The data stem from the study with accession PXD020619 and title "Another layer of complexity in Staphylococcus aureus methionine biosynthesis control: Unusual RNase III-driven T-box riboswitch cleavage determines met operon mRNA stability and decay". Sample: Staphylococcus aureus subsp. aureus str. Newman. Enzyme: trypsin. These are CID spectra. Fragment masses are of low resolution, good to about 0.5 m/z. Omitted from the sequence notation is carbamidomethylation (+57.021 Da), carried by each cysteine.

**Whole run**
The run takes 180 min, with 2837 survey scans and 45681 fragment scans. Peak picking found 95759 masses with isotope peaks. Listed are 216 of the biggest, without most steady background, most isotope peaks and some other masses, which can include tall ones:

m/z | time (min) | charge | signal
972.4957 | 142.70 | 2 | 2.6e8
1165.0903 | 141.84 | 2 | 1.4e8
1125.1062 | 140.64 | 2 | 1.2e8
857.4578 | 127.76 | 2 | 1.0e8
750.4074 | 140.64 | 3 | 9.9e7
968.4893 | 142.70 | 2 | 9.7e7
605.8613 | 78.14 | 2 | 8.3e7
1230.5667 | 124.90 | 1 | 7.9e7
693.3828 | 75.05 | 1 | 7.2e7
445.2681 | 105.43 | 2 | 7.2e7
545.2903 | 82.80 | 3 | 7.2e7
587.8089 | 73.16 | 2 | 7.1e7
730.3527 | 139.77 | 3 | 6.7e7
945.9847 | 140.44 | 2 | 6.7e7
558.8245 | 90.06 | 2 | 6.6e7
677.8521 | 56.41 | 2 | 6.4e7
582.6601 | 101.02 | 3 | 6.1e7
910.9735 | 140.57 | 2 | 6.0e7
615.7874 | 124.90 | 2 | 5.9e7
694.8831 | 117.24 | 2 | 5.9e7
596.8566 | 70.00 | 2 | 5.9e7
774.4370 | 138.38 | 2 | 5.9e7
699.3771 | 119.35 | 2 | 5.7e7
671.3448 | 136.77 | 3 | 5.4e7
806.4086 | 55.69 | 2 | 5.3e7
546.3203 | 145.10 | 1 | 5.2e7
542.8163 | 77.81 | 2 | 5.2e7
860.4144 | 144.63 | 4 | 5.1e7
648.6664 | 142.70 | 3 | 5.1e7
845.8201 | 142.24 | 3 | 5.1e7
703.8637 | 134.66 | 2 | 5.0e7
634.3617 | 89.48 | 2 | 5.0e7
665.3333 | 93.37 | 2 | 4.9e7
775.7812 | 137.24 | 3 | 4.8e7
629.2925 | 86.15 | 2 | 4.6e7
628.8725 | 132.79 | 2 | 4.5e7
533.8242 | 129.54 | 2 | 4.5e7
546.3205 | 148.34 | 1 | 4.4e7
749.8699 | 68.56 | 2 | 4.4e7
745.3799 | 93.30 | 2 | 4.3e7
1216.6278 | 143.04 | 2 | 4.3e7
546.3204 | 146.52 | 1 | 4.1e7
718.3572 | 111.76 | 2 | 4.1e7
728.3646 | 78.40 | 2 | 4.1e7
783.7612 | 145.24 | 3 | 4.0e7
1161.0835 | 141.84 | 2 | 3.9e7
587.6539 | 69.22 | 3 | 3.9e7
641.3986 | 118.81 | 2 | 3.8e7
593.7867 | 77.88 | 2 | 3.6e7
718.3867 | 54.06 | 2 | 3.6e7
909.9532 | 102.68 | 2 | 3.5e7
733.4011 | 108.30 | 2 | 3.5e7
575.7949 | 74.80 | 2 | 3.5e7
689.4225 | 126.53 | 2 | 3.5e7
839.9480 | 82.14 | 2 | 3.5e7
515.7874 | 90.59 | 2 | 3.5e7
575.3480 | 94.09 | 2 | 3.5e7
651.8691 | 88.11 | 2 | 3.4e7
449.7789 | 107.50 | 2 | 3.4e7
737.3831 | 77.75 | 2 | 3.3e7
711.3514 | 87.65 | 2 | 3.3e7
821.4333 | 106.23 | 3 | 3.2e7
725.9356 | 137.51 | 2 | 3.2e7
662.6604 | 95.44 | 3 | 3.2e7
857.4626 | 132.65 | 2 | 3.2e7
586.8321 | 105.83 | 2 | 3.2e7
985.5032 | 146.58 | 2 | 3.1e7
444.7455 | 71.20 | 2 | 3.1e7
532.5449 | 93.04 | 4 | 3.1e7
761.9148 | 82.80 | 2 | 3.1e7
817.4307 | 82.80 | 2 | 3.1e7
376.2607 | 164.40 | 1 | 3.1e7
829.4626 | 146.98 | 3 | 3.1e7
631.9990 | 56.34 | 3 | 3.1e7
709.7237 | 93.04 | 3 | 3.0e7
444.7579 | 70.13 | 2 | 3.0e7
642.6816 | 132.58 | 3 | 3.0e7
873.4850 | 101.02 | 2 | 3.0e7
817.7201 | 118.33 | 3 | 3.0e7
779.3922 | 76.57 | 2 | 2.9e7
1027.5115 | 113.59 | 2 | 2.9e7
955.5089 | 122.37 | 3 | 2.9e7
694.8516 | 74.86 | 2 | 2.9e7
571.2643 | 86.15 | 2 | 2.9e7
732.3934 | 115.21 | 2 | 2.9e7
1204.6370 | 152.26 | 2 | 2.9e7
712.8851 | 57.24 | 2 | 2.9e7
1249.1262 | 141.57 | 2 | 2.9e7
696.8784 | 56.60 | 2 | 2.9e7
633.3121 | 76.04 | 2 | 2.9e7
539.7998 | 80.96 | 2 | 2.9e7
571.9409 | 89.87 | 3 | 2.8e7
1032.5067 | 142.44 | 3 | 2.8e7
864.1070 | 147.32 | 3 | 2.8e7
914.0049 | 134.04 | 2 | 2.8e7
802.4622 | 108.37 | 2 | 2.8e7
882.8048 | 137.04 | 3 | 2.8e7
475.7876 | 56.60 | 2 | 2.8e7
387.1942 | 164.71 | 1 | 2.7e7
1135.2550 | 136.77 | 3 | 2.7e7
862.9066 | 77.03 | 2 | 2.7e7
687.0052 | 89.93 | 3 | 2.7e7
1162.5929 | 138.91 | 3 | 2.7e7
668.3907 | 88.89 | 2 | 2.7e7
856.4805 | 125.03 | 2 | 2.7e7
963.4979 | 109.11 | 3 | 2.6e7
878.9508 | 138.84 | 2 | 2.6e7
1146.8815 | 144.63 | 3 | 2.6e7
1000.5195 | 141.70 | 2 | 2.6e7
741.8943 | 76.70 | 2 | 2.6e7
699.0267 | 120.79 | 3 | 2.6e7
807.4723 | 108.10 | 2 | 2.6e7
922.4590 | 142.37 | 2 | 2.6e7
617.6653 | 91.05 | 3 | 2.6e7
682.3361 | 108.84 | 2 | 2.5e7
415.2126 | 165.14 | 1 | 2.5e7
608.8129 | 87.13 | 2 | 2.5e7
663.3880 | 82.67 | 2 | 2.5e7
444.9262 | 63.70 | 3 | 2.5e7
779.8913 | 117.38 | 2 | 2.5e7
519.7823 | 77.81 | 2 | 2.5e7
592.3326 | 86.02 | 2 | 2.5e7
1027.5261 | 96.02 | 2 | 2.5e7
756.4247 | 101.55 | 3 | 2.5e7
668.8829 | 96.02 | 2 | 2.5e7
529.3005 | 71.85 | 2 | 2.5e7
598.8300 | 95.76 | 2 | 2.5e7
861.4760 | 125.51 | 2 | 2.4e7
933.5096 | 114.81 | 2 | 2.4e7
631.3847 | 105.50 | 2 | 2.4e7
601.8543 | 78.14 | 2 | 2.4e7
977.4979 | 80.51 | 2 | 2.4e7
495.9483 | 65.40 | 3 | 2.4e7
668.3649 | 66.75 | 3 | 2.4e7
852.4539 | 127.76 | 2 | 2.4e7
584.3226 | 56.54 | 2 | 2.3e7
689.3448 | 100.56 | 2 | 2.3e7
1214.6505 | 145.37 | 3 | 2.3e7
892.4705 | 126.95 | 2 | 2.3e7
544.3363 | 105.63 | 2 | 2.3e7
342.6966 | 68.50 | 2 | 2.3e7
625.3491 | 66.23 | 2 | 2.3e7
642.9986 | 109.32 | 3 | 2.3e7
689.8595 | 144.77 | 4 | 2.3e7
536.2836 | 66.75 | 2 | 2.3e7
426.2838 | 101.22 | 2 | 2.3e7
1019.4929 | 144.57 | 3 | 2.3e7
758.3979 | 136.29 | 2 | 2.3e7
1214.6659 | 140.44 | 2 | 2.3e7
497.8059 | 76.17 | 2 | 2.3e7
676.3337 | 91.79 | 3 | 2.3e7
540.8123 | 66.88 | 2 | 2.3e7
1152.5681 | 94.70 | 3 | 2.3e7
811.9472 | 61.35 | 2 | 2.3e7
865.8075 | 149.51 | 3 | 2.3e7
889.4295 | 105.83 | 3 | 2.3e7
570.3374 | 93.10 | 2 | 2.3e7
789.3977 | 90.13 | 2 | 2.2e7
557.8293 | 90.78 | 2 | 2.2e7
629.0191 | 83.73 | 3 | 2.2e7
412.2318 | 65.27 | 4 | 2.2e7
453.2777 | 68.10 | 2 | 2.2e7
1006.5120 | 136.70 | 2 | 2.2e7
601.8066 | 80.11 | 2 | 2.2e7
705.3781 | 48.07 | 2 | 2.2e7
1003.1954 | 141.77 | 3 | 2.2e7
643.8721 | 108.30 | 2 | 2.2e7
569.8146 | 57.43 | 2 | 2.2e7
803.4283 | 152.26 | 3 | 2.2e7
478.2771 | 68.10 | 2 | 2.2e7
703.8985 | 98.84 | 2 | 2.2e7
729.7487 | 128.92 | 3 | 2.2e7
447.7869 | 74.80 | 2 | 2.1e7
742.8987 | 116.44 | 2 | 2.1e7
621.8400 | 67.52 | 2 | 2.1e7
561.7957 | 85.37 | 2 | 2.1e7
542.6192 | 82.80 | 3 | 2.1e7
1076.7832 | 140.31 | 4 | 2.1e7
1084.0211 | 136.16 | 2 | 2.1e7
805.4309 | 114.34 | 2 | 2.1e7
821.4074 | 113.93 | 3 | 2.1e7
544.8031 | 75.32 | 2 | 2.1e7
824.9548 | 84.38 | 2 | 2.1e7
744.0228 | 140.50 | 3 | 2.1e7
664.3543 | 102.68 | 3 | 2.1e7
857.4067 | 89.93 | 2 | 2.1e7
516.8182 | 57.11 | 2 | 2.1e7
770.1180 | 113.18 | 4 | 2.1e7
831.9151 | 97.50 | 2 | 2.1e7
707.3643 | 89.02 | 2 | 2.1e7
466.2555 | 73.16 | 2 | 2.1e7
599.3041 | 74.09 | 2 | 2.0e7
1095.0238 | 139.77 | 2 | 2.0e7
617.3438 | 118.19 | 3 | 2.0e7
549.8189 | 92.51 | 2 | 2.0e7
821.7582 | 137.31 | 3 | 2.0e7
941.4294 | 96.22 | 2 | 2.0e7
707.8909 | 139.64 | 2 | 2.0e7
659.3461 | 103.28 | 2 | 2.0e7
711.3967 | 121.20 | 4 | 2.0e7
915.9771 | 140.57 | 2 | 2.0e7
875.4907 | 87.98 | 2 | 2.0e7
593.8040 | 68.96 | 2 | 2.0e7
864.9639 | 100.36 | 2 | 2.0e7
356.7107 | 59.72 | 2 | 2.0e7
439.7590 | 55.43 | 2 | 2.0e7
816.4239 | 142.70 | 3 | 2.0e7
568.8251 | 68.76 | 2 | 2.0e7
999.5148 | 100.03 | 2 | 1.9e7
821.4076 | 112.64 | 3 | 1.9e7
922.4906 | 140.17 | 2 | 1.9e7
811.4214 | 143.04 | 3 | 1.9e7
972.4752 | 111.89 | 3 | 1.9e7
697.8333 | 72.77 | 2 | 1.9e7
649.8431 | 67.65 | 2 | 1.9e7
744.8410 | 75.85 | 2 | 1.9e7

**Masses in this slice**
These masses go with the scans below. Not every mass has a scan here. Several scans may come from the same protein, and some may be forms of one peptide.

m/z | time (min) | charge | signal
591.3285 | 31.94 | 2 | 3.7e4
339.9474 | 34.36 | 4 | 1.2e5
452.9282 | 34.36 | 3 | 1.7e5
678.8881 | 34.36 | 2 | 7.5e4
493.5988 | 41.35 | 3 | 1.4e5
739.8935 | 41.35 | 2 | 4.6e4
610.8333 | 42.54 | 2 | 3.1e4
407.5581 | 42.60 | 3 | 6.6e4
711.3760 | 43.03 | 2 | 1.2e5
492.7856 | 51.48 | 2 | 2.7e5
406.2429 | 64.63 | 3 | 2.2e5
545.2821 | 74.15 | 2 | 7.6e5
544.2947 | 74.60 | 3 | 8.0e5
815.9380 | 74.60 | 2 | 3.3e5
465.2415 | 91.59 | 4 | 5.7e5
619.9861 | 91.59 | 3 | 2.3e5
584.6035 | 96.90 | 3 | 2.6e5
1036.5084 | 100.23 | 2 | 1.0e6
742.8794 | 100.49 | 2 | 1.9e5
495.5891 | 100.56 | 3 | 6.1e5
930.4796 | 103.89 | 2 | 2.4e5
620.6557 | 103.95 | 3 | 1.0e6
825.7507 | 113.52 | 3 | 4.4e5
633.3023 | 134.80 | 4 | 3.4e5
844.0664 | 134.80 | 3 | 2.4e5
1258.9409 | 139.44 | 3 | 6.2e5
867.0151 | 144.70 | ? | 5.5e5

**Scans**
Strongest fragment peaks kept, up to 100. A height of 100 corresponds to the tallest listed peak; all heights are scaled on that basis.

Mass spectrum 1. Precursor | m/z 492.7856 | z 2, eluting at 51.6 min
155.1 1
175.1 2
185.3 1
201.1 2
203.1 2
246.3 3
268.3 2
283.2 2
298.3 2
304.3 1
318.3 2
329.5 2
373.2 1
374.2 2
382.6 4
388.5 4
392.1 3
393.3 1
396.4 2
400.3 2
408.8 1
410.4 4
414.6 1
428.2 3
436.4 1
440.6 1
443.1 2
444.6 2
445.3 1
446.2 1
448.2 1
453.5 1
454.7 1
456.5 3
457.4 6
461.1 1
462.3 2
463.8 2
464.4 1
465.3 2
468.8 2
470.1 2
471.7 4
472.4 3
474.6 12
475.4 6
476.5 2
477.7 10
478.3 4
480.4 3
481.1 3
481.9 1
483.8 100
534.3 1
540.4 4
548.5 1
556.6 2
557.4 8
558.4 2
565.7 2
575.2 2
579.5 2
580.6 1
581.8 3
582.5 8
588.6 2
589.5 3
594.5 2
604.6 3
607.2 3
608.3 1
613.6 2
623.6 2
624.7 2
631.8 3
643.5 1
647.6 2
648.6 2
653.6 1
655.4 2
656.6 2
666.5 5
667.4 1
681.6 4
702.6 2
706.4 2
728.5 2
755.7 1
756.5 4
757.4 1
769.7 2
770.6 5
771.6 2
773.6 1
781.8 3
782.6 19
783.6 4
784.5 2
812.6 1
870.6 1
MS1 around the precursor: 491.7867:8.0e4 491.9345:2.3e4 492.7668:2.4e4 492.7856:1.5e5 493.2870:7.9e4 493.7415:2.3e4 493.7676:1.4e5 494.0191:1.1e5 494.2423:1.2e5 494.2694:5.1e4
Putative peptide: AMTSVVIAGK[Label:13C(6)15N(2)] [0.99]
Peak annotations: 483.8 -> prec-18^2; 782.6 -> y8; 783.6 -> y8 iso1; 681.6 -> y7; 478.3 -> y5-17; 589.5 -> b6; 396.4 -> y4; 283.2 -> y3; 594.5 -> y6

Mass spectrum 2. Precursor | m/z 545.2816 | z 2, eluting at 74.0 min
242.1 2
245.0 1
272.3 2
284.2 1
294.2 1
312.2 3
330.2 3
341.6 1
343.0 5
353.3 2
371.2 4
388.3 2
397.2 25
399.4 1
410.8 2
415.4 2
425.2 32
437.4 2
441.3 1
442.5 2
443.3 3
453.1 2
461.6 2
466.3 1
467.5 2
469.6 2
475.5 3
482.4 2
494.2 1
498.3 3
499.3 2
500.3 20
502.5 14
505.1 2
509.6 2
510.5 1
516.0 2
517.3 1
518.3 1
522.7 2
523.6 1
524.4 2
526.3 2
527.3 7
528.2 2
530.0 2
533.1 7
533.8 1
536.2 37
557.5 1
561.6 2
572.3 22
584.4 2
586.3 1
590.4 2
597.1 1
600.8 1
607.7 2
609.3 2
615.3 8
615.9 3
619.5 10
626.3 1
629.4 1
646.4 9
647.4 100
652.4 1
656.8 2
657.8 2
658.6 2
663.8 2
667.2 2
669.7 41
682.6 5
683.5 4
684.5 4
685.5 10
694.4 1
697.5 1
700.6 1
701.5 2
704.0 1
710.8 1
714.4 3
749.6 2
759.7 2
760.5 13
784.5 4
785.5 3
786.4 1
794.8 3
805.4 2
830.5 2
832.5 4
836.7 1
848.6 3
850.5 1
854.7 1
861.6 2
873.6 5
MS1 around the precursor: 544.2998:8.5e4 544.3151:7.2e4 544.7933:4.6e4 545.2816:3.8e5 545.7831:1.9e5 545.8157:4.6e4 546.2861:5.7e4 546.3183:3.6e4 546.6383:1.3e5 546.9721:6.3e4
Putative peptide: ESLIFEESK[Label:13C(6)15N(2)] [0.99]
Peak annotations: 647.4 -> y5; 536.2 -> prec-18^2; 572.3 -> b5-18; 500.3 -> y4; 760.5 -> y6; 873.6 -> y7; 371.2 -> y3; 848.6 -> b7; 312.2 -> b3-18; 443.3 -> b4; 330.2 -> b3; 242.1 -> y2; 415.4 -> a4; 590.4 -> b5

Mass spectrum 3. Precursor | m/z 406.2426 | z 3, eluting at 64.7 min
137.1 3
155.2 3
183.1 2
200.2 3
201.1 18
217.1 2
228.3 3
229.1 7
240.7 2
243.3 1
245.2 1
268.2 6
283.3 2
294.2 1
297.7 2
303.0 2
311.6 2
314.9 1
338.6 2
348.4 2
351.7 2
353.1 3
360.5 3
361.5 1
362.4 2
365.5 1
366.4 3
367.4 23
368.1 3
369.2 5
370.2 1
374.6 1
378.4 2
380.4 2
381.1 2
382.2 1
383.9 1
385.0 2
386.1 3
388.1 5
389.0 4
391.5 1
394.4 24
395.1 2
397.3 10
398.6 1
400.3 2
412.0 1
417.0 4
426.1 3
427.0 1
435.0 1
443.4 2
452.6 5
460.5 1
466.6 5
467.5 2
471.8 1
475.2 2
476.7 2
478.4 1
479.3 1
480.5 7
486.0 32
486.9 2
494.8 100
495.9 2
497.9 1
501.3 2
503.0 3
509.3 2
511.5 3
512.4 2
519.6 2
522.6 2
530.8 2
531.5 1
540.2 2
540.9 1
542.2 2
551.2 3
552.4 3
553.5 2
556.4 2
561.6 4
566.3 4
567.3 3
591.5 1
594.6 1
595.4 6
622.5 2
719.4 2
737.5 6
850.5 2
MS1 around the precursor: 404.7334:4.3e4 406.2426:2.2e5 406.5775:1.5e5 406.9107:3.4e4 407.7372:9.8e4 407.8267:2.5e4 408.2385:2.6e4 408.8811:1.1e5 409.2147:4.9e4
Putative peptide: DLK[Label:13C(6)15N(2)]EQDLVIK[Label:13C(6)15N(2)] [0.99]
Peak annotations: 494.8 -> y8^2; 486.0 -> y8-18^2; 367.4 -> y3; 201.1 -> a2; 229.1 -> b2; 480.5 -> y4; 268.2 -> y2; 737.5 -> b6; 595.4 -> y5; 369.2 -> b6^2; 155.2 -> y1; 850.5 -> b7; 622.5 -> b5

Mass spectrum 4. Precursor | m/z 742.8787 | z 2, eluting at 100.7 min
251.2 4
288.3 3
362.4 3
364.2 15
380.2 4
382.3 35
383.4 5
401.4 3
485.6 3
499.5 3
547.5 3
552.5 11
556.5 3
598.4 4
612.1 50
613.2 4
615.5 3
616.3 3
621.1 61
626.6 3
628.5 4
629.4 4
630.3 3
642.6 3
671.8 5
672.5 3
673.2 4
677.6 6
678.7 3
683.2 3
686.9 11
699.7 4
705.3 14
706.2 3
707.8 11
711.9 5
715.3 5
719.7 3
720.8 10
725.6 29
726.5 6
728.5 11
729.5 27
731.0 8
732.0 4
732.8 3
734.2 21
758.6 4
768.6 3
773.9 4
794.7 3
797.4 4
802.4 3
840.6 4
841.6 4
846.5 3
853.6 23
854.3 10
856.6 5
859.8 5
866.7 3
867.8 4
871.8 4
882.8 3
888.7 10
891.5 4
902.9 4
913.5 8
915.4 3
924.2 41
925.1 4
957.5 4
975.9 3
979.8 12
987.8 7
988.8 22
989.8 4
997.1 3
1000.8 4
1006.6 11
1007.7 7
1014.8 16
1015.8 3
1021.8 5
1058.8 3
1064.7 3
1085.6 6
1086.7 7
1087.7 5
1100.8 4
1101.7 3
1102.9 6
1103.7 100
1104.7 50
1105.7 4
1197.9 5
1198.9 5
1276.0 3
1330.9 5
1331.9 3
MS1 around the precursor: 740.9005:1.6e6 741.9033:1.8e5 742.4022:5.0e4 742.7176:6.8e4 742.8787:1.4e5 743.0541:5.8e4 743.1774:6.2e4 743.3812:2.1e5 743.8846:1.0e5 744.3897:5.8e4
Putative peptide: MLHPFMPFVTEK[Label:13C(6)15N(2)] [0.99]
Peak annotations: 1103.7 -> y9; 621.1 -> y10^2; 612.1 -> y10-18^2; 1104.7 -> y9 iso1; 382.3 -> b3; 729.5 -> a6; 734.2 -> prec-18^2; 364.2 -> b3-18; 552.5 -> y9^2; 728.5 -> y6; 1006.6 -> y8; 854.3 -> b7; 1007.7 -> y8 iso1; 1085.6 -> y9-18; 383.4 -> b3 iso1; 598.4 -> a5

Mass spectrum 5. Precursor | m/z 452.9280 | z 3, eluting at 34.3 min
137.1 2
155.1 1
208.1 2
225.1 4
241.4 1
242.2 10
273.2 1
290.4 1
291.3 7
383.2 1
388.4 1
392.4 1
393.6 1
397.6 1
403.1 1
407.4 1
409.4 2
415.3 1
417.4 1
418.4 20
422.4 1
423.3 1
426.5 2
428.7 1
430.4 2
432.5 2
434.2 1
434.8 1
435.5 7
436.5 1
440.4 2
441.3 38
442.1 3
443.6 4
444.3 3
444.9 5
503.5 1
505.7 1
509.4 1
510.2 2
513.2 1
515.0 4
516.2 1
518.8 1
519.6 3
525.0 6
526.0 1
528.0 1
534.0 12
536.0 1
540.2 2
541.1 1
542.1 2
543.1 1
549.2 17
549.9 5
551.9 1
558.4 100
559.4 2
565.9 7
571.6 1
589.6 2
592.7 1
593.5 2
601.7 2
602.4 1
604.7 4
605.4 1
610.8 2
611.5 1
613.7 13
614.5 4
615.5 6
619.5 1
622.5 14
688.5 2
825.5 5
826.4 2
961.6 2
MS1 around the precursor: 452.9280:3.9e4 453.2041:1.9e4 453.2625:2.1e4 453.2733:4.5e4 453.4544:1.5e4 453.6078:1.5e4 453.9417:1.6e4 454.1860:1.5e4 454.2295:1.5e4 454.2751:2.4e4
Putative peptide: LQSELDR[Label:13C(6)15N(4)]VDK[Label:13C(6)15N(2)]K[Label:13C(6)15N(2)] [0.99]
Peak annotations: 558.4 -> y9^2; 441.3 -> b4-17 or y7-18^2; 549.2 -> y9-18^2; 622.5 -> y10^2; 613.7 -> y10-18^2 or y10-17^2; 534.0 -> b9^2; 242.2 -> b2; 291.3 -> y2; 225.1 -> b2-17; 515.0 -> y8^2; 601.7 -> b10^2

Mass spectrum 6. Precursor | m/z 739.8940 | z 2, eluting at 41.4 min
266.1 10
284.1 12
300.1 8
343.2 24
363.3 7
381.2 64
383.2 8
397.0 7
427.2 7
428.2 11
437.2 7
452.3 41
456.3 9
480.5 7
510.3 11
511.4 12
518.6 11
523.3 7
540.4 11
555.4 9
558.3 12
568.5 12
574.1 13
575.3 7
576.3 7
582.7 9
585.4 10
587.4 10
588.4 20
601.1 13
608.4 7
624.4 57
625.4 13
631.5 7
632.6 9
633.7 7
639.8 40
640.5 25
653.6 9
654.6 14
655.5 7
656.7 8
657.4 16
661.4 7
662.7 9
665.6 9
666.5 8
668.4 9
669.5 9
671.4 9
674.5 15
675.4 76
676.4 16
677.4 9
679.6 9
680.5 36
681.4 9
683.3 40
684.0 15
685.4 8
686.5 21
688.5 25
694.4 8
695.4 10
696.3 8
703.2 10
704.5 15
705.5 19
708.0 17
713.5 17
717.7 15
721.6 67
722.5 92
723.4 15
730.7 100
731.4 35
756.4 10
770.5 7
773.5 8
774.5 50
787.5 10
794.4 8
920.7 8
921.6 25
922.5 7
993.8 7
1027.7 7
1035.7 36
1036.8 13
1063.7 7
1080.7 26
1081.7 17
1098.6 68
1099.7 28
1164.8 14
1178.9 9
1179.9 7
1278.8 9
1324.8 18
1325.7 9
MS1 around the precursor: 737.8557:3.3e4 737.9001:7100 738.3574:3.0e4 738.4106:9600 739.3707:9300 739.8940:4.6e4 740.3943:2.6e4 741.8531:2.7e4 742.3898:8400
Putative peptide: LSNENFVSK[Label:13C(6)15N(2)]APEK[Label:13C(6)15N(2)] [0.99]
Peak annotations: 730.7 -> prec-18^2; 675.4 -> y6; 1098.6 -> b10; 381.2 -> y3; 774.5 -> y7; 452.3 -> y4; 639.8 -> y11^2; 683.3 -> y12^2; 1035.7 -> y9; 1099.7 -> b10 iso1; 1080.7 -> b10-18; 921.6 -> y8; 588.4 -> y5; 705.5 -> b6; 1324.8 -> b12; 1081.7 -> b10-18 iso1; 676.4 -> y6 iso1; 657.4 -> y6-18; 1164.8 -> y10; 1036.8 -> y9 iso1; 284.1 -> y2; 558.3 -> b5; 518.6 -> y9^2; 1278.8 -> y11; 1325.7 -> b12 iso1; 1027.7 -> b9; 363.3 -> y3-18; 922.5 -> y8 iso1; 427.2 -> b4-17

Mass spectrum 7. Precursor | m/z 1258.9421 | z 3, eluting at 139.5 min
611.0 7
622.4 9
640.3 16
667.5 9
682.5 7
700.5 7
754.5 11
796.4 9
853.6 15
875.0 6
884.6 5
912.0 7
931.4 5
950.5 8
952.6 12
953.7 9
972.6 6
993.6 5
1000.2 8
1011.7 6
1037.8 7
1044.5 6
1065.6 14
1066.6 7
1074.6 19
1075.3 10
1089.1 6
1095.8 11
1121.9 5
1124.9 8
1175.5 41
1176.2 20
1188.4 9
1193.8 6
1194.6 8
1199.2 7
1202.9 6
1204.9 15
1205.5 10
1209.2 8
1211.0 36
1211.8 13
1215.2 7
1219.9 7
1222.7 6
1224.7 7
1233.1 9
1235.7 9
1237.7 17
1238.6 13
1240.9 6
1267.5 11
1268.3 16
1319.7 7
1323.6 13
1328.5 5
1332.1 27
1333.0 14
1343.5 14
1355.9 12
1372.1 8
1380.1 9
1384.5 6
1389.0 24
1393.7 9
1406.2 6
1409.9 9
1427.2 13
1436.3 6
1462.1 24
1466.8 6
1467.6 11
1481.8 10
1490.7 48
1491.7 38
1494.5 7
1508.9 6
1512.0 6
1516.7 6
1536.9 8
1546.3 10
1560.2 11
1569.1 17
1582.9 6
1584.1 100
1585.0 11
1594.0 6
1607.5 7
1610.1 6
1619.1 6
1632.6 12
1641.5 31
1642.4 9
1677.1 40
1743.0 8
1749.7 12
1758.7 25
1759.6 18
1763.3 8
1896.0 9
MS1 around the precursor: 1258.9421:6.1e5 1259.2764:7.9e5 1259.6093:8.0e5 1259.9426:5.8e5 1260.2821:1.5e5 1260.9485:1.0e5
Putative peptide: YPYADGEGFIEIATTR[Label:13C(6)15N(4)]PETMLGDTAIVVNPNDER[Label:13C(6)15N(4)] [0.99]
Peak annotations: 1490.7 -> y27^2; 1175.5 -> y21^2; 1211.0 -> y22^2; 1332.1 -> y24^2; 1462.1 -> y26^2 or b27^2; 1237.7 -> y11; 640.3 -> y5; 853.6 -> y7; 1204.9 -> y33^3; 1065.6 -> y9; 1238.6 -> y11 iso1; 952.6 -> y8; 1355.9 -> b25^2; 1267.5 -> y23^2; 754.5 -> y6; 667.5 -> b6; 953.7 -> y8 iso1; 1409.9 -> y13; 796.4 -> b7; 1124.9 -> y20^2; 1224.7 -> b11-18; 1066.6 -> y9 iso1

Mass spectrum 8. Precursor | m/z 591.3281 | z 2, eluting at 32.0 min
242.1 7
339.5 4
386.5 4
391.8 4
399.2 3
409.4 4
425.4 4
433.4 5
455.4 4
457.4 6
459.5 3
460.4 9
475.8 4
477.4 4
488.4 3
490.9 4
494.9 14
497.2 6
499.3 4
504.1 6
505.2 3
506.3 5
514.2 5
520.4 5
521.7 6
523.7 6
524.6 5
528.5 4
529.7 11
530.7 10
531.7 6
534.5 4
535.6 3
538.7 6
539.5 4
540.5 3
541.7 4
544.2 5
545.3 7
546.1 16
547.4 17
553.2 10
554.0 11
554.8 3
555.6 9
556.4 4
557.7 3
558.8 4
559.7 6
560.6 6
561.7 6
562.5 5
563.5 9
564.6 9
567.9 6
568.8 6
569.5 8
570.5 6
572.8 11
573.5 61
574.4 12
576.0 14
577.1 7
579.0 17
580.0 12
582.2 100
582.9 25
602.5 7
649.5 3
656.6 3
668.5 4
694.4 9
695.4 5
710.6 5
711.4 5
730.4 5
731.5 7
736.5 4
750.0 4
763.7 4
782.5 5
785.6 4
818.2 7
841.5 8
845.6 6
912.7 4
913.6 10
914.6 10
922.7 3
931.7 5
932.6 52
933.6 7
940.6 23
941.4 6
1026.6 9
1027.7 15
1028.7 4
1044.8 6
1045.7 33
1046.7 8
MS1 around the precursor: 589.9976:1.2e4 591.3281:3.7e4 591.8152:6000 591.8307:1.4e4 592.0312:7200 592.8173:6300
Putative peptide: K[Label:13C(6)15N(2)]LSNENFVSK[Label:13C(6)15N(2)] [0.99]
Peak annotations: 582.2 -> prec-18^2; 932.6 -> y8; 1045.7 -> y9; 940.6 -> b8; 1027.7 -> b9; 694.4 -> b6; 563.5 -> b5-17; 841.5 -> b7; 1046.7 -> y9 iso1; 933.6 -> y8 iso1; 731.5 -> y6; 242.1 -> y2; 602.5 -> y5; 845.6 -> y7; 941.4 -> b8 iso1; 695.4 -> b6 iso1; 433.4 -> b4-18; 488.4 -> y4

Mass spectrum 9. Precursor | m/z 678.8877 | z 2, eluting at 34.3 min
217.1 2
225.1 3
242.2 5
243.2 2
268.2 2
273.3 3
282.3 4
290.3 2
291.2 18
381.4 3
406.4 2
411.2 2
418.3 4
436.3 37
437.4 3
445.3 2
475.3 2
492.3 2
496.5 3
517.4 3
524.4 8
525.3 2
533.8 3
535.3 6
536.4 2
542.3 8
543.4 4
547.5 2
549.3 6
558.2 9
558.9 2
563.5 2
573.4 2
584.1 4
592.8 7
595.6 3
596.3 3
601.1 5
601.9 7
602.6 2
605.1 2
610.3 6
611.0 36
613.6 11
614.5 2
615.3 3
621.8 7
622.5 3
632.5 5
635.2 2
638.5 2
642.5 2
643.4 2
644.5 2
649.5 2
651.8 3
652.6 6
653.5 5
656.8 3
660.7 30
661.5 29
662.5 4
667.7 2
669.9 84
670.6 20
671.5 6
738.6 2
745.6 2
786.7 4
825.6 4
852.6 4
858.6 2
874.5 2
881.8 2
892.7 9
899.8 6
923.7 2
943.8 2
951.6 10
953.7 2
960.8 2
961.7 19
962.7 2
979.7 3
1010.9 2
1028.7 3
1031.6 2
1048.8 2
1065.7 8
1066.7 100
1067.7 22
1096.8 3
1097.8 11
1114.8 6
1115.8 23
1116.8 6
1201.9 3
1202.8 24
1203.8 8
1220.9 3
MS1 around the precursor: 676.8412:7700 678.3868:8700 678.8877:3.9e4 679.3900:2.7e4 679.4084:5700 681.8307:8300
Putative peptide: LQSELDR[Label:13C(6)15N(4)]VDK[Label:13C(6)15N(2)]K[Label:13C(6)15N(2)] [0.99]
Peak annotations: 1066.7 -> b9; 669.9 -> prec-18^2; 1202.8 -> b10; 1115.8 -> y9; 1067.7 -> b9 iso1; 291.2 -> y2; 613.6 -> y10-18^2; 1097.8 -> y9-18; 951.6 -> b8; 1203.8 -> b10 iso1; 1116.8 -> y9 iso1; 242.2 -> b2; 786.7 -> y6; 852.6 -> b7; 225.1 -> b2-17; 1028.7 -> y8; 406.4 -> y3

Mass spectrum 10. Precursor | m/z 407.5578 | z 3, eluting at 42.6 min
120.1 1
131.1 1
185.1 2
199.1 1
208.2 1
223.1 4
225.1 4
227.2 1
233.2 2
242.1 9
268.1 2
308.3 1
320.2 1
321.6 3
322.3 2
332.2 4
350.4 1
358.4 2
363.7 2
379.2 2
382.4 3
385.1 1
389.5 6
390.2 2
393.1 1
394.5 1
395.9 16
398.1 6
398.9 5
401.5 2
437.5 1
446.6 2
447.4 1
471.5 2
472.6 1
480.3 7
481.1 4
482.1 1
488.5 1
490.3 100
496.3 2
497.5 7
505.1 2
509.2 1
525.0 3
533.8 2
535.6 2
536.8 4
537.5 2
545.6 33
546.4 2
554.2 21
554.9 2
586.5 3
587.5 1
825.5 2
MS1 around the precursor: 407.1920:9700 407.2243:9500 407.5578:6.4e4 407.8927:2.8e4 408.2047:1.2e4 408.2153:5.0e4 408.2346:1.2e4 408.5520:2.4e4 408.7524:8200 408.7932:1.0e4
Relative to scan 5, this peptide measures about 136.11 Da lighter. Recurring here: that scan's b2 and b9^2. Moved by the same mass, divided by the ion's charge: scan 5's y9^2 to 490.3 (y8^2 here), y10^2 to 554.2 (y9^2 here).
Putative peptide: LQSELDR[Label:13C(6)15N(4)]VDK[Label:13C(6)15N(2)] [0.99]
Peak annotations: 490.3 -> y8^2; 545.6 -> y9-18^2; 554.2 -> y9^2; 242.1 -> b2; 225.1 -> b2-17; 382.4 -> y6^2; 533.8 -> b9^2

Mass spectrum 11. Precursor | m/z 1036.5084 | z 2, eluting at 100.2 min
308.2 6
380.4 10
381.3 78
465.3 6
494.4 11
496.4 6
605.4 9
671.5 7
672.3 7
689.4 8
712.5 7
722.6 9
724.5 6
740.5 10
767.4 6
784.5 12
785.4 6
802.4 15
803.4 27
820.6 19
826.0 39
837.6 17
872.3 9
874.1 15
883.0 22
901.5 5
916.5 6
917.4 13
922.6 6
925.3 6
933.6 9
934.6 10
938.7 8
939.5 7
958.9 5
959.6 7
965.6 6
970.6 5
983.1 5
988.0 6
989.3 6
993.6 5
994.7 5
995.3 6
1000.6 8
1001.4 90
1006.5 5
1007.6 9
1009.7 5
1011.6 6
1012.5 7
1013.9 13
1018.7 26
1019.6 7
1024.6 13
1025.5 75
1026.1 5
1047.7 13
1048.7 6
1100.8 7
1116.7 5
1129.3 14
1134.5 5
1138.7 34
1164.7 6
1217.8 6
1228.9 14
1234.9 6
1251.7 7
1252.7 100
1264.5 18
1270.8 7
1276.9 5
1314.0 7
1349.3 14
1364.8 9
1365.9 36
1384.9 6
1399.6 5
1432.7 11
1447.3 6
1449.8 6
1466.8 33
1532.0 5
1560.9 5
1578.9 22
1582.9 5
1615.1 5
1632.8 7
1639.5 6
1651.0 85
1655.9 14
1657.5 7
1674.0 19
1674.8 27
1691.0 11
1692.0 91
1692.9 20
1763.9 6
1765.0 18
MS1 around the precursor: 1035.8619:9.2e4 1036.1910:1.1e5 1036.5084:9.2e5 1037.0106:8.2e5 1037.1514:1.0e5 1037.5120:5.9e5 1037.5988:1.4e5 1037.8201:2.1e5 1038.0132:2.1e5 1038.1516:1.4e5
Putative peptide: FCNPSTLNISTDVEIPEK[Label:13C(6)15N(2)] [0.99]
Peak annotations: 1252.7 -> y11; 1692.0 -> b15; 1651.0 -> y15; 381.3 -> y3; 1025.5 -> y9; 826.0 -> y15^2; 1365.9 -> y12; 1138.7 -> y10; 1466.8 -> y13; 1674.8 -> b15-17; 803.4 -> b7-17; 883.0 -> y16^2; 1578.9 -> b14; 1692.9 -> b15 iso1; 820.6 -> b7; 1674.0 -> b15-18; 1765.0 -> y16; 837.6 -> y7; 802.4 -> b7-18; 874.1 -> y16-18^2; 917.4 -> b8-17; 1047.7 -> b9; 494.4 -> y4; 1432.7 -> b13-17; 934.6 -> b8; 1007.6 -> y9-18; 722.6 -> y6; 605.4 -> y5-18; 938.7 -> y8; 689.4 -> b6-18; 1632.8 -> y15-18; 1217.8 -> b11-18; 308.2 -> b2; 1048.7 -> b9 iso1; 916.5 -> b8-18; 1116.7 -> b10-18; 1560.9 -> b14-18; 1134.5 -> b10

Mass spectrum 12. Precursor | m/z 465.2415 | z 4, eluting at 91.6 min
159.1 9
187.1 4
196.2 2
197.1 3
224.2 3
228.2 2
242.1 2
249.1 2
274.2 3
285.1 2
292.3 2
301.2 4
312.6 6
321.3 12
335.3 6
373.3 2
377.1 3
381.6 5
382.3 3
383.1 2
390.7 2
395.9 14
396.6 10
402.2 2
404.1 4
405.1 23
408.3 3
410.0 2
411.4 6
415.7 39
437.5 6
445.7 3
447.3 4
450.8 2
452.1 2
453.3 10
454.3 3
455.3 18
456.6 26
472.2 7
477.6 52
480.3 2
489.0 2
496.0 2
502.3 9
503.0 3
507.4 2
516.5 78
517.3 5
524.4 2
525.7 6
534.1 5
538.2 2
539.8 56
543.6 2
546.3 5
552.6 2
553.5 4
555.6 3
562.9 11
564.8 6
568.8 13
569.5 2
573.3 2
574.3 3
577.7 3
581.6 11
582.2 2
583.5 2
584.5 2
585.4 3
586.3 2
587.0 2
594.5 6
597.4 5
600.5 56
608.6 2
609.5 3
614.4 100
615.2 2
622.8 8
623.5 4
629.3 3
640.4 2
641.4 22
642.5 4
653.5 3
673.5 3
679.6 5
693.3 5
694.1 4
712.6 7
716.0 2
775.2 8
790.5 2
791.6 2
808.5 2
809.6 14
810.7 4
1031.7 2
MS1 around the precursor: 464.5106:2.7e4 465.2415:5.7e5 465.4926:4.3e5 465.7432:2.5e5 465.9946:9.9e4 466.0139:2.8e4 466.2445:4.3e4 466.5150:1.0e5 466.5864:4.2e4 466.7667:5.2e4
Putative peptide: QLWWGHQIPAWYHK[Label:13C(6)15N(2)] [0.99]
Peak annotations: 614.4 -> b4; 516.5 -> b8-18^2; 600.5 -> b10-18^2; 539.8 -> y12^3; 477.6 -> y11^3; 415.7 -> y10^3; 405.1 -> b6^2 or y6^2; 641.4 -> y4; 455.3 -> y3; 809.6 -> y6; 568.8 -> b13^3; 321.3 -> y4^2; 159.1 -> imm W; 622.8 -> y10^2; 594.5 -> y9^2; 597.4 -> b4-17; 810.7 -> y6 iso1; 642.5 -> y4 iso1; 224.2 -> b2-18; 609.5 -> b10^2; 790.5 -> b6-18; 716.0 -> y11^2; 808.5 -> b6; 292.3 -> y2

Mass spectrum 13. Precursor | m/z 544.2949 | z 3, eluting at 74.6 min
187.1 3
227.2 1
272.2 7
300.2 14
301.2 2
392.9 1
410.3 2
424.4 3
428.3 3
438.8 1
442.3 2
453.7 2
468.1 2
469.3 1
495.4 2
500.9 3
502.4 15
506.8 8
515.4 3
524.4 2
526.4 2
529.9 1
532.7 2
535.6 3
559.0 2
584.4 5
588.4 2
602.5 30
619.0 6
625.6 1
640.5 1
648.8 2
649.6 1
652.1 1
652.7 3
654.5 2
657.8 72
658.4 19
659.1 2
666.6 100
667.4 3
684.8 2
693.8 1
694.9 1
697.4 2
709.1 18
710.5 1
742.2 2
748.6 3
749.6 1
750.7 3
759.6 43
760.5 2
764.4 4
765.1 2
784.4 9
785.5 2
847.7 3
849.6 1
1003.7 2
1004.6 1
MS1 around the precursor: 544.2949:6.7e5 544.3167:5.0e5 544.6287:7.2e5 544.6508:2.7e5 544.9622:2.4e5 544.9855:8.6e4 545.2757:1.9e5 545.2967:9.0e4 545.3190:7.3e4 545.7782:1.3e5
Putative peptide: IWQSLPHEGDTIVK[Label:13C(6)15N(2)] [0.99]
Peak annotations: 666.6 -> y12^2; 759.6 -> y13^2; 602.5 -> y11^2; 502.4 -> y9^2; 300.2 -> b2; 506.8 -> y13^3; 272.2 -> a2; 428.3 -> b3; 515.4 -> b4; 559.0 -> y10^2; 1003.7 -> y9; 410.3 -> b3-18; 1004.6 -> y9 iso1

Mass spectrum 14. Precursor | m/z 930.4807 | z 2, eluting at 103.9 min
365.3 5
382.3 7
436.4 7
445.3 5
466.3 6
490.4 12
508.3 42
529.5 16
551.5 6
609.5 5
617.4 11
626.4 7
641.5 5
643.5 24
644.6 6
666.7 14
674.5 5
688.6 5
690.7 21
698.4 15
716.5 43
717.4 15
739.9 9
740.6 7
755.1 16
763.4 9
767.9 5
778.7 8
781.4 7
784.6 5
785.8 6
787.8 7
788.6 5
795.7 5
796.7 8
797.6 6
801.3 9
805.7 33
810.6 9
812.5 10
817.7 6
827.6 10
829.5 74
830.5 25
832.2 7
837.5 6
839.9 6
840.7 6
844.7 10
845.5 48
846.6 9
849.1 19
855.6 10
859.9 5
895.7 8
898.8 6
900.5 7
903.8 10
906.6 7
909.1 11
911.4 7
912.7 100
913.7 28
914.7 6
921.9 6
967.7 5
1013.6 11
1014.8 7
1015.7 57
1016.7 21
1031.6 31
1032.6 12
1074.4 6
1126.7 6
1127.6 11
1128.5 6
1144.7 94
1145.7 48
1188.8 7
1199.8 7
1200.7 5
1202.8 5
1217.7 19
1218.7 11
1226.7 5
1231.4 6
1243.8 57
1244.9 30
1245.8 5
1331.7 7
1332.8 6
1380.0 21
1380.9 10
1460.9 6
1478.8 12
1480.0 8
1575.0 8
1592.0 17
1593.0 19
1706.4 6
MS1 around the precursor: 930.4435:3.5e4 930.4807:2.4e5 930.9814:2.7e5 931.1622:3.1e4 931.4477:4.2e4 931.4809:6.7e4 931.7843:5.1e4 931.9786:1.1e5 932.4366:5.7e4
Putative peptide: YSTEK[Label:13C(6)15N(2)]VESVWNFINK[Label:13C(6)15N(2)] [0.99]
Peak annotations: 1144.7 -> y9; 829.5 -> y6; 1243.8 -> y10; 1015.7 -> y8; 845.5 -> b7; 1145.7 -> y9 iso1; 716.5 -> b6; 508.3 -> y8^2; 805.7 -> y13^2; 1031.6 -> b9; 1244.9 -> y10 iso1; 830.5 -> y6 iso1; 643.5 -> y5; 1016.7 -> y8 iso1; 690.7 -> y11^2; 1380.0 -> y11; 1593.0 -> y13-17; 1217.7 -> b10; 849.1 -> y14^2; 1592.0 -> b13 or y13-18; 755.1 -> y12^2; 529.5 -> y4; 717.4 -> b6 iso1; 698.4 -> b6-18; 666.7 -> b11^2; 1478.8 -> b12; 1032.6 -> b9 iso1; 617.4 -> b5; 1013.6 -> b9-18; 1218.7 -> b10 iso1; 1127.6 -> y9-17; 1380.9 -> y11 iso1; 827.6 -> b7-18; 812.5 -> y6-17; 846.6 -> b7 iso1; 739.9 -> b12^2; 796.7 -> b13^2 or y13-18^2; 1331.7 -> b11; 1199.8 -> b10-18; 382.3 -> y3; 626.4 -> y5-17; 1014.8 -> b9-18 iso1; 1128.5 -> y9-17 iso1; 1332.8 -> b11 iso1; 644.6 -> y5 iso1; 1126.7 -> y9-18; 1460.9 -> b12-18; 365.3 -> y3-17; 1226.7 -> y10-17; 688.6 -> a6

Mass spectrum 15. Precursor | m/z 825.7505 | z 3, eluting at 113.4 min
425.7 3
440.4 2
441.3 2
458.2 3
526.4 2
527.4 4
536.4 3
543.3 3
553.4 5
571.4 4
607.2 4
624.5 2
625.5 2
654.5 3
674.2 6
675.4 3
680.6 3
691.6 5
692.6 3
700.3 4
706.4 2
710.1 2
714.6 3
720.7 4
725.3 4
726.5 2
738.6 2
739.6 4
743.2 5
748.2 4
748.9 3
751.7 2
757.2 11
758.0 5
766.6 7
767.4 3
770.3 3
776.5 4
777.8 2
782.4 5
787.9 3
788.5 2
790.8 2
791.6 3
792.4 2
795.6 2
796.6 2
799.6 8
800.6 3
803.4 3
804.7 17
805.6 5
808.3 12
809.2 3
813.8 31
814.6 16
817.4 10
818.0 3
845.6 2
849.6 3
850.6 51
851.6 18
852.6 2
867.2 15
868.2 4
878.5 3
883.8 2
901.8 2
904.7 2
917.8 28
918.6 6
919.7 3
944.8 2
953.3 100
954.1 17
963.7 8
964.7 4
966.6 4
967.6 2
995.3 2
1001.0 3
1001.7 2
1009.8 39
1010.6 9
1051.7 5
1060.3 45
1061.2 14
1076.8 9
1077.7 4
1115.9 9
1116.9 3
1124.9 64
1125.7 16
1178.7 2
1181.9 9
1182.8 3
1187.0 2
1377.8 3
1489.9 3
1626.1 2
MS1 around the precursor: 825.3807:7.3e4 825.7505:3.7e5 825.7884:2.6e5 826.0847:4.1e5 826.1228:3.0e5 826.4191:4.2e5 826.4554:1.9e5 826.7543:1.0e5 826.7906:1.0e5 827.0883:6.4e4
Putative peptide: LNETIATVTDLSDK[Label:13C(6)15N(2)]YEFGEVGR[Label:13C(6)15N(4)] [0.99]
Peak annotations: 953.3 -> y17^2; 1124.9 -> y20^2; 1060.3 -> y19^2; 1009.8 -> y18^2; 917.8 -> y16^2; 814.6 -> a8; 867.2 -> y15^2; 808.3 -> y14-18^2; 817.4 -> y14^2; 1181.9 -> y21^2; 1115.9 -> y20-18^2 or y20-17^2; 674.2 -> y6; 571.4 -> b5; 725.3 -> b7-18; 527.4 -> y5; 803.4 -> y7; 675.4 -> y6 iso1; 458.2 -> b4; 726.5 -> b7-18 iso1

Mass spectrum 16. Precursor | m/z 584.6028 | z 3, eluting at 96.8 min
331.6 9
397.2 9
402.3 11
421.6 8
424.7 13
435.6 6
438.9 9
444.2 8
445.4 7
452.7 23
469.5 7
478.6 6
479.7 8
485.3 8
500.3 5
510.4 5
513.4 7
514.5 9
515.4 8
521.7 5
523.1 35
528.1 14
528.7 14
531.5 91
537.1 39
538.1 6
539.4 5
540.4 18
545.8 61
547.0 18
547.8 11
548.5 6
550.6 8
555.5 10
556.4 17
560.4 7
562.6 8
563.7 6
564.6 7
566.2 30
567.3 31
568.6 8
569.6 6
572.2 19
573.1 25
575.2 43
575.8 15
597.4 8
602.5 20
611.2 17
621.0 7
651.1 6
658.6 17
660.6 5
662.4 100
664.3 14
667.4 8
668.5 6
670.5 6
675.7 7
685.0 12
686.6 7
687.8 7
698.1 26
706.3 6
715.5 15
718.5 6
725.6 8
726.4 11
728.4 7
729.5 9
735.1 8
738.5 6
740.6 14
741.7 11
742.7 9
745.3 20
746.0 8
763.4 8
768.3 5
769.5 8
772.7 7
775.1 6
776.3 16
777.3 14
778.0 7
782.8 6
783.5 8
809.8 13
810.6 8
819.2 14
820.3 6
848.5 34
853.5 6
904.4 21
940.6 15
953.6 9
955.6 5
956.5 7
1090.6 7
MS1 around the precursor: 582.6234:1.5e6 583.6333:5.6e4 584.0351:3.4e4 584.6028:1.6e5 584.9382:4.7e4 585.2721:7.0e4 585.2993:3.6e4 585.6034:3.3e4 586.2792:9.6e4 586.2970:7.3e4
Putative peptide: FEHTFNQWMENIR [0.99]
Peak annotations: 662.4 -> y5 or b5; 531.5 -> y4; 545.8 -> y8^2 or b8^2; 848.5 -> y6; 452.7 -> b7^2; 904.4 -> b7; 611.2 -> b9^2; 424.7 -> y6^2; 402.3 -> y3; 331.6 -> b5^2 or y5^2; 738.5 -> y11^2

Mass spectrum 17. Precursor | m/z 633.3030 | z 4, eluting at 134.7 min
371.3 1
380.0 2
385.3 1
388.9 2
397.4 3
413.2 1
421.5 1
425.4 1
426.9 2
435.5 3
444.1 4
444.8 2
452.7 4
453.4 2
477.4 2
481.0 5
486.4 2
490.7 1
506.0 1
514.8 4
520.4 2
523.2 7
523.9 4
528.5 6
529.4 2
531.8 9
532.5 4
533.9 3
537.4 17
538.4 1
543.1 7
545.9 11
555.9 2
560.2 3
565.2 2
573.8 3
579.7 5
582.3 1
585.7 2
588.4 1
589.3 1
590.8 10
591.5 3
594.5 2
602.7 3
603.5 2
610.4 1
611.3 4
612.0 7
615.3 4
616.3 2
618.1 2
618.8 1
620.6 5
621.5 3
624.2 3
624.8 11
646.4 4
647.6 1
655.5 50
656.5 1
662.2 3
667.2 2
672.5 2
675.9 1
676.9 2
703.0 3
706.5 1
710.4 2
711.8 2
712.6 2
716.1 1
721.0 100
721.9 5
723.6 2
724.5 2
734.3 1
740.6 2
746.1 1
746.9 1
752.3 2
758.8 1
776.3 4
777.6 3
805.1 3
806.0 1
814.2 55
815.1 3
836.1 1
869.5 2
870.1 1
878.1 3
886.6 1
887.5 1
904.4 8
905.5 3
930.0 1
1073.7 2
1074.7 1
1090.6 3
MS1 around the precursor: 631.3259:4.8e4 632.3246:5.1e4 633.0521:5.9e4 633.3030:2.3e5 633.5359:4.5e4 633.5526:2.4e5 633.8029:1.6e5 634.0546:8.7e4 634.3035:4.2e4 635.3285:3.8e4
Relative to scan 16, this peptide measures about 778.40 Da heavier. The peaks in common include that scan's b7 and b9^2. Moved by the same mass, divided by the ion's charge: that scan's y6^2 to 814.2 (y12^2 here).
Putative peptide: FEHTFNQWMENIR[Label:13C(6)15N(4)]DWTISR[Label:13C(6)15N(4)] [0.99]
Peak annotations: 721.0 -> y11^2; 814.2 -> y12^2; 655.5 -> y10^2; 545.9 -> b8^2; 590.8 -> y9^2; 904.4 -> b7; 611.3 -> b9^2; 776.3 -> b6; 1090.6 -> b8; 905.5 -> b7 iso1; 878.1 -> y13^2; 662.2 -> b5; 486.4 -> y4

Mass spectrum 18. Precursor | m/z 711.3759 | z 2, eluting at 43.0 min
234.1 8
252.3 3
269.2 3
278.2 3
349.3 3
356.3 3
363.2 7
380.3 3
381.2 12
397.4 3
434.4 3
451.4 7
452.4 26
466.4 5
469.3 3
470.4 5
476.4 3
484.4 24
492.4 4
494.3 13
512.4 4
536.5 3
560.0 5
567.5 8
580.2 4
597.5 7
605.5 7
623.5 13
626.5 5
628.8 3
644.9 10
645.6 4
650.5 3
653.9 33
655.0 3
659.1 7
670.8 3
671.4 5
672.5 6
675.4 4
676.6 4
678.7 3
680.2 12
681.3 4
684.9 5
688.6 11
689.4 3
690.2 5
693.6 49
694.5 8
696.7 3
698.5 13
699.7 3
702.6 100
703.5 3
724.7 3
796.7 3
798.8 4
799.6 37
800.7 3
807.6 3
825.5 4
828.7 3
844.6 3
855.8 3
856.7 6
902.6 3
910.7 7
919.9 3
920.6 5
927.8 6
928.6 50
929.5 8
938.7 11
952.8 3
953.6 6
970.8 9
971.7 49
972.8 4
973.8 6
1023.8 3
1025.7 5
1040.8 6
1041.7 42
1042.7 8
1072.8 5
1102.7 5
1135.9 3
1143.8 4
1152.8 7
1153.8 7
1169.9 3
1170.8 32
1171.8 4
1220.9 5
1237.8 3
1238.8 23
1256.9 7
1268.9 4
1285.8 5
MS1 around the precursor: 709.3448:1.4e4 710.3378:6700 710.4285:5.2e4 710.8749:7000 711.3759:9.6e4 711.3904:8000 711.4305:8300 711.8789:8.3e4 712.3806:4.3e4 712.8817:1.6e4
Putative peptide: DK[Label:13C(6)15N(2)]EIETTLSQNK[Label:13C(6)15N(2)] [0.99]
Peak annotations: 702.6 -> prec-18^2; 928.6 -> y8; 1041.7 -> y9; 799.6 -> y7; 653.9 -> y11^2; 1170.8 -> y10; 484.4 -> y4; 494.3 -> b4; 623.5 -> b5; 698.5 -> y6; 381.2 -> b3; 938.7 -> b8; 929.5 -> y8 iso1; 1042.7 -> y9 iso1; 597.5 -> y5; 363.2 -> b3-18; 605.5 -> b5-18; 1025.7 -> b9; 920.6 -> b8-18; 1171.8 -> y10 iso1; 825.5 -> b7; 1023.8 -> y9-18; 800.7 -> y7 iso1; 397.4 -> y3; 476.4 -> b4-18; 699.7 -> y6 iso1; 807.6 -> b7-18; 269.2 -> y2

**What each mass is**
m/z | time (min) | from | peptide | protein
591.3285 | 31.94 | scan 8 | K[Label:13C(6)15N(2)]LSNENFVSK[Label:13C(6)15N(2)] | valS
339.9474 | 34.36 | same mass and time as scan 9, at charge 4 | LQSELDR[Label:13C(6)15N(4)]VDK[Label:13C(6)15N(2)]K[Label:13C(6)15N(2)] | valS
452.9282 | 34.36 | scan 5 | LQSELDR[Label:13C(6)15N(4)]VDK[Label:13C(6)15N(2)]K[Label:13C(6)15N(2)] | valS
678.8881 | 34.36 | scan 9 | LQSELDR[Label:13C(6)15N(4)]VDK[Label:13C(6)15N(2)]K[Label:13C(6)15N(2)] | valS
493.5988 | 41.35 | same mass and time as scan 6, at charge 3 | LSNENFVSK[Label:13C(6)15N(2)]APEK[Label:13C(6)15N(2)] | valS
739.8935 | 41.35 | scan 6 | LSNENFVSK[Label:13C(6)15N(2)]APEK[Label:13C(6)15N(2)] | valS
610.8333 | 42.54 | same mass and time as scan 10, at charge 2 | LQSELDR[Label:13C(6)15N(4)]VDK[Label:13C(6)15N(2)] | valS
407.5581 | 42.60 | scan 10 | LQSELDR[Label:13C(6)15N(4)]VDK[Label:13C(6)15N(2)] | valS
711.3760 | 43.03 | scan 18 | DK[Label:13C(6)15N(2)]EIETTLSQNK[Label:13C(6)15N(2)] | valS
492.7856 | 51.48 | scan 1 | AMTSVVIAGK[Label:13C(6)15N(2)] | valS
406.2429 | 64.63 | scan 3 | DLK[Label:13C(6)15N(2)]EQDLVIK[Label:13C(6)15N(2)] | valS
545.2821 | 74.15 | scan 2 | ESLIFEESK[Label:13C(6)15N(2)] | valS
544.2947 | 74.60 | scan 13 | IWQSLPHEGDTIVK[Label:13C(6)15N(2)] | valS
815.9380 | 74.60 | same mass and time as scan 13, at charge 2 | IWQSLPHEGDTIVK[Label:13C(6)15N(2)] | valS
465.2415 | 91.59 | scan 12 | QLWWGHQIPAWYHK[Label:13C(6)15N(2)] | valS
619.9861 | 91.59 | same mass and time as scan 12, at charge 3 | QLWWGHQIPAWYHK[Label:13C(6)15N(2)] | valS
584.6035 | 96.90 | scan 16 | FEHTFNQWMENIR | valS
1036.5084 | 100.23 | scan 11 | FCNPSTLNISTDVEIPEK[Label:13C(6)15N(2)] | valS
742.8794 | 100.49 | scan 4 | MLHPFMPFVTEK[Label:13C(6)15N(2)] | valS
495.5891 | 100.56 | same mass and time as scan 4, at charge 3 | MLHPFMPFVTEK[Label:13C(6)15N(2)] | valS
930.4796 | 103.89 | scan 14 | YSTEK[Label:13C(6)15N(2)]VESVWNFINK[Label:13C(6)15N(2)] | valS
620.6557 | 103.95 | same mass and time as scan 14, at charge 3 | YSTEK[Label:13C(6)15N(2)]VESVWNFINK[Label:13C(6)15N(2)] | valS
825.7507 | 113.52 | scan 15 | LNETIATVTDLSDK[Label:13C(6)15N(2)]YEFGEVGR[Label:13C(6)15N(4)] | valS
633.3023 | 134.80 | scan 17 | FEHTFNQWMENIR[Label:13C(6)15N(4)]DWTISR[Label:13C(6)15N(4)] | valS
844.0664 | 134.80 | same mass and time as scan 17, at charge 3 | FEHTFNQWMENIR[Label:13C(6)15N(4)]DWTISR[Label:13C(6)15N(4)] | valS
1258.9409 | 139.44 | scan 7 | YPYADGEGFIEIATTR[Label:13C(6)15N(4)]PETMLGDTAIVVNPNDER[Label:13C(6)15N(4)] | valS
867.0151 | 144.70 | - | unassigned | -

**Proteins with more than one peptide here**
- Scans 1, 2, 3, 4, 5, 6, 7, 8, 9, 10, 11, 12, 13, 14, 15, 16, 17 and 18: 17 peptides of Valine--tRNA ligase (valS, A6QHJ8). These scans cover residues 203-236, 324-333, 387-419, 559-573, 611-632, 679-704, 712-720, 756-767, 773-800 and 825-848 of its 876 residues.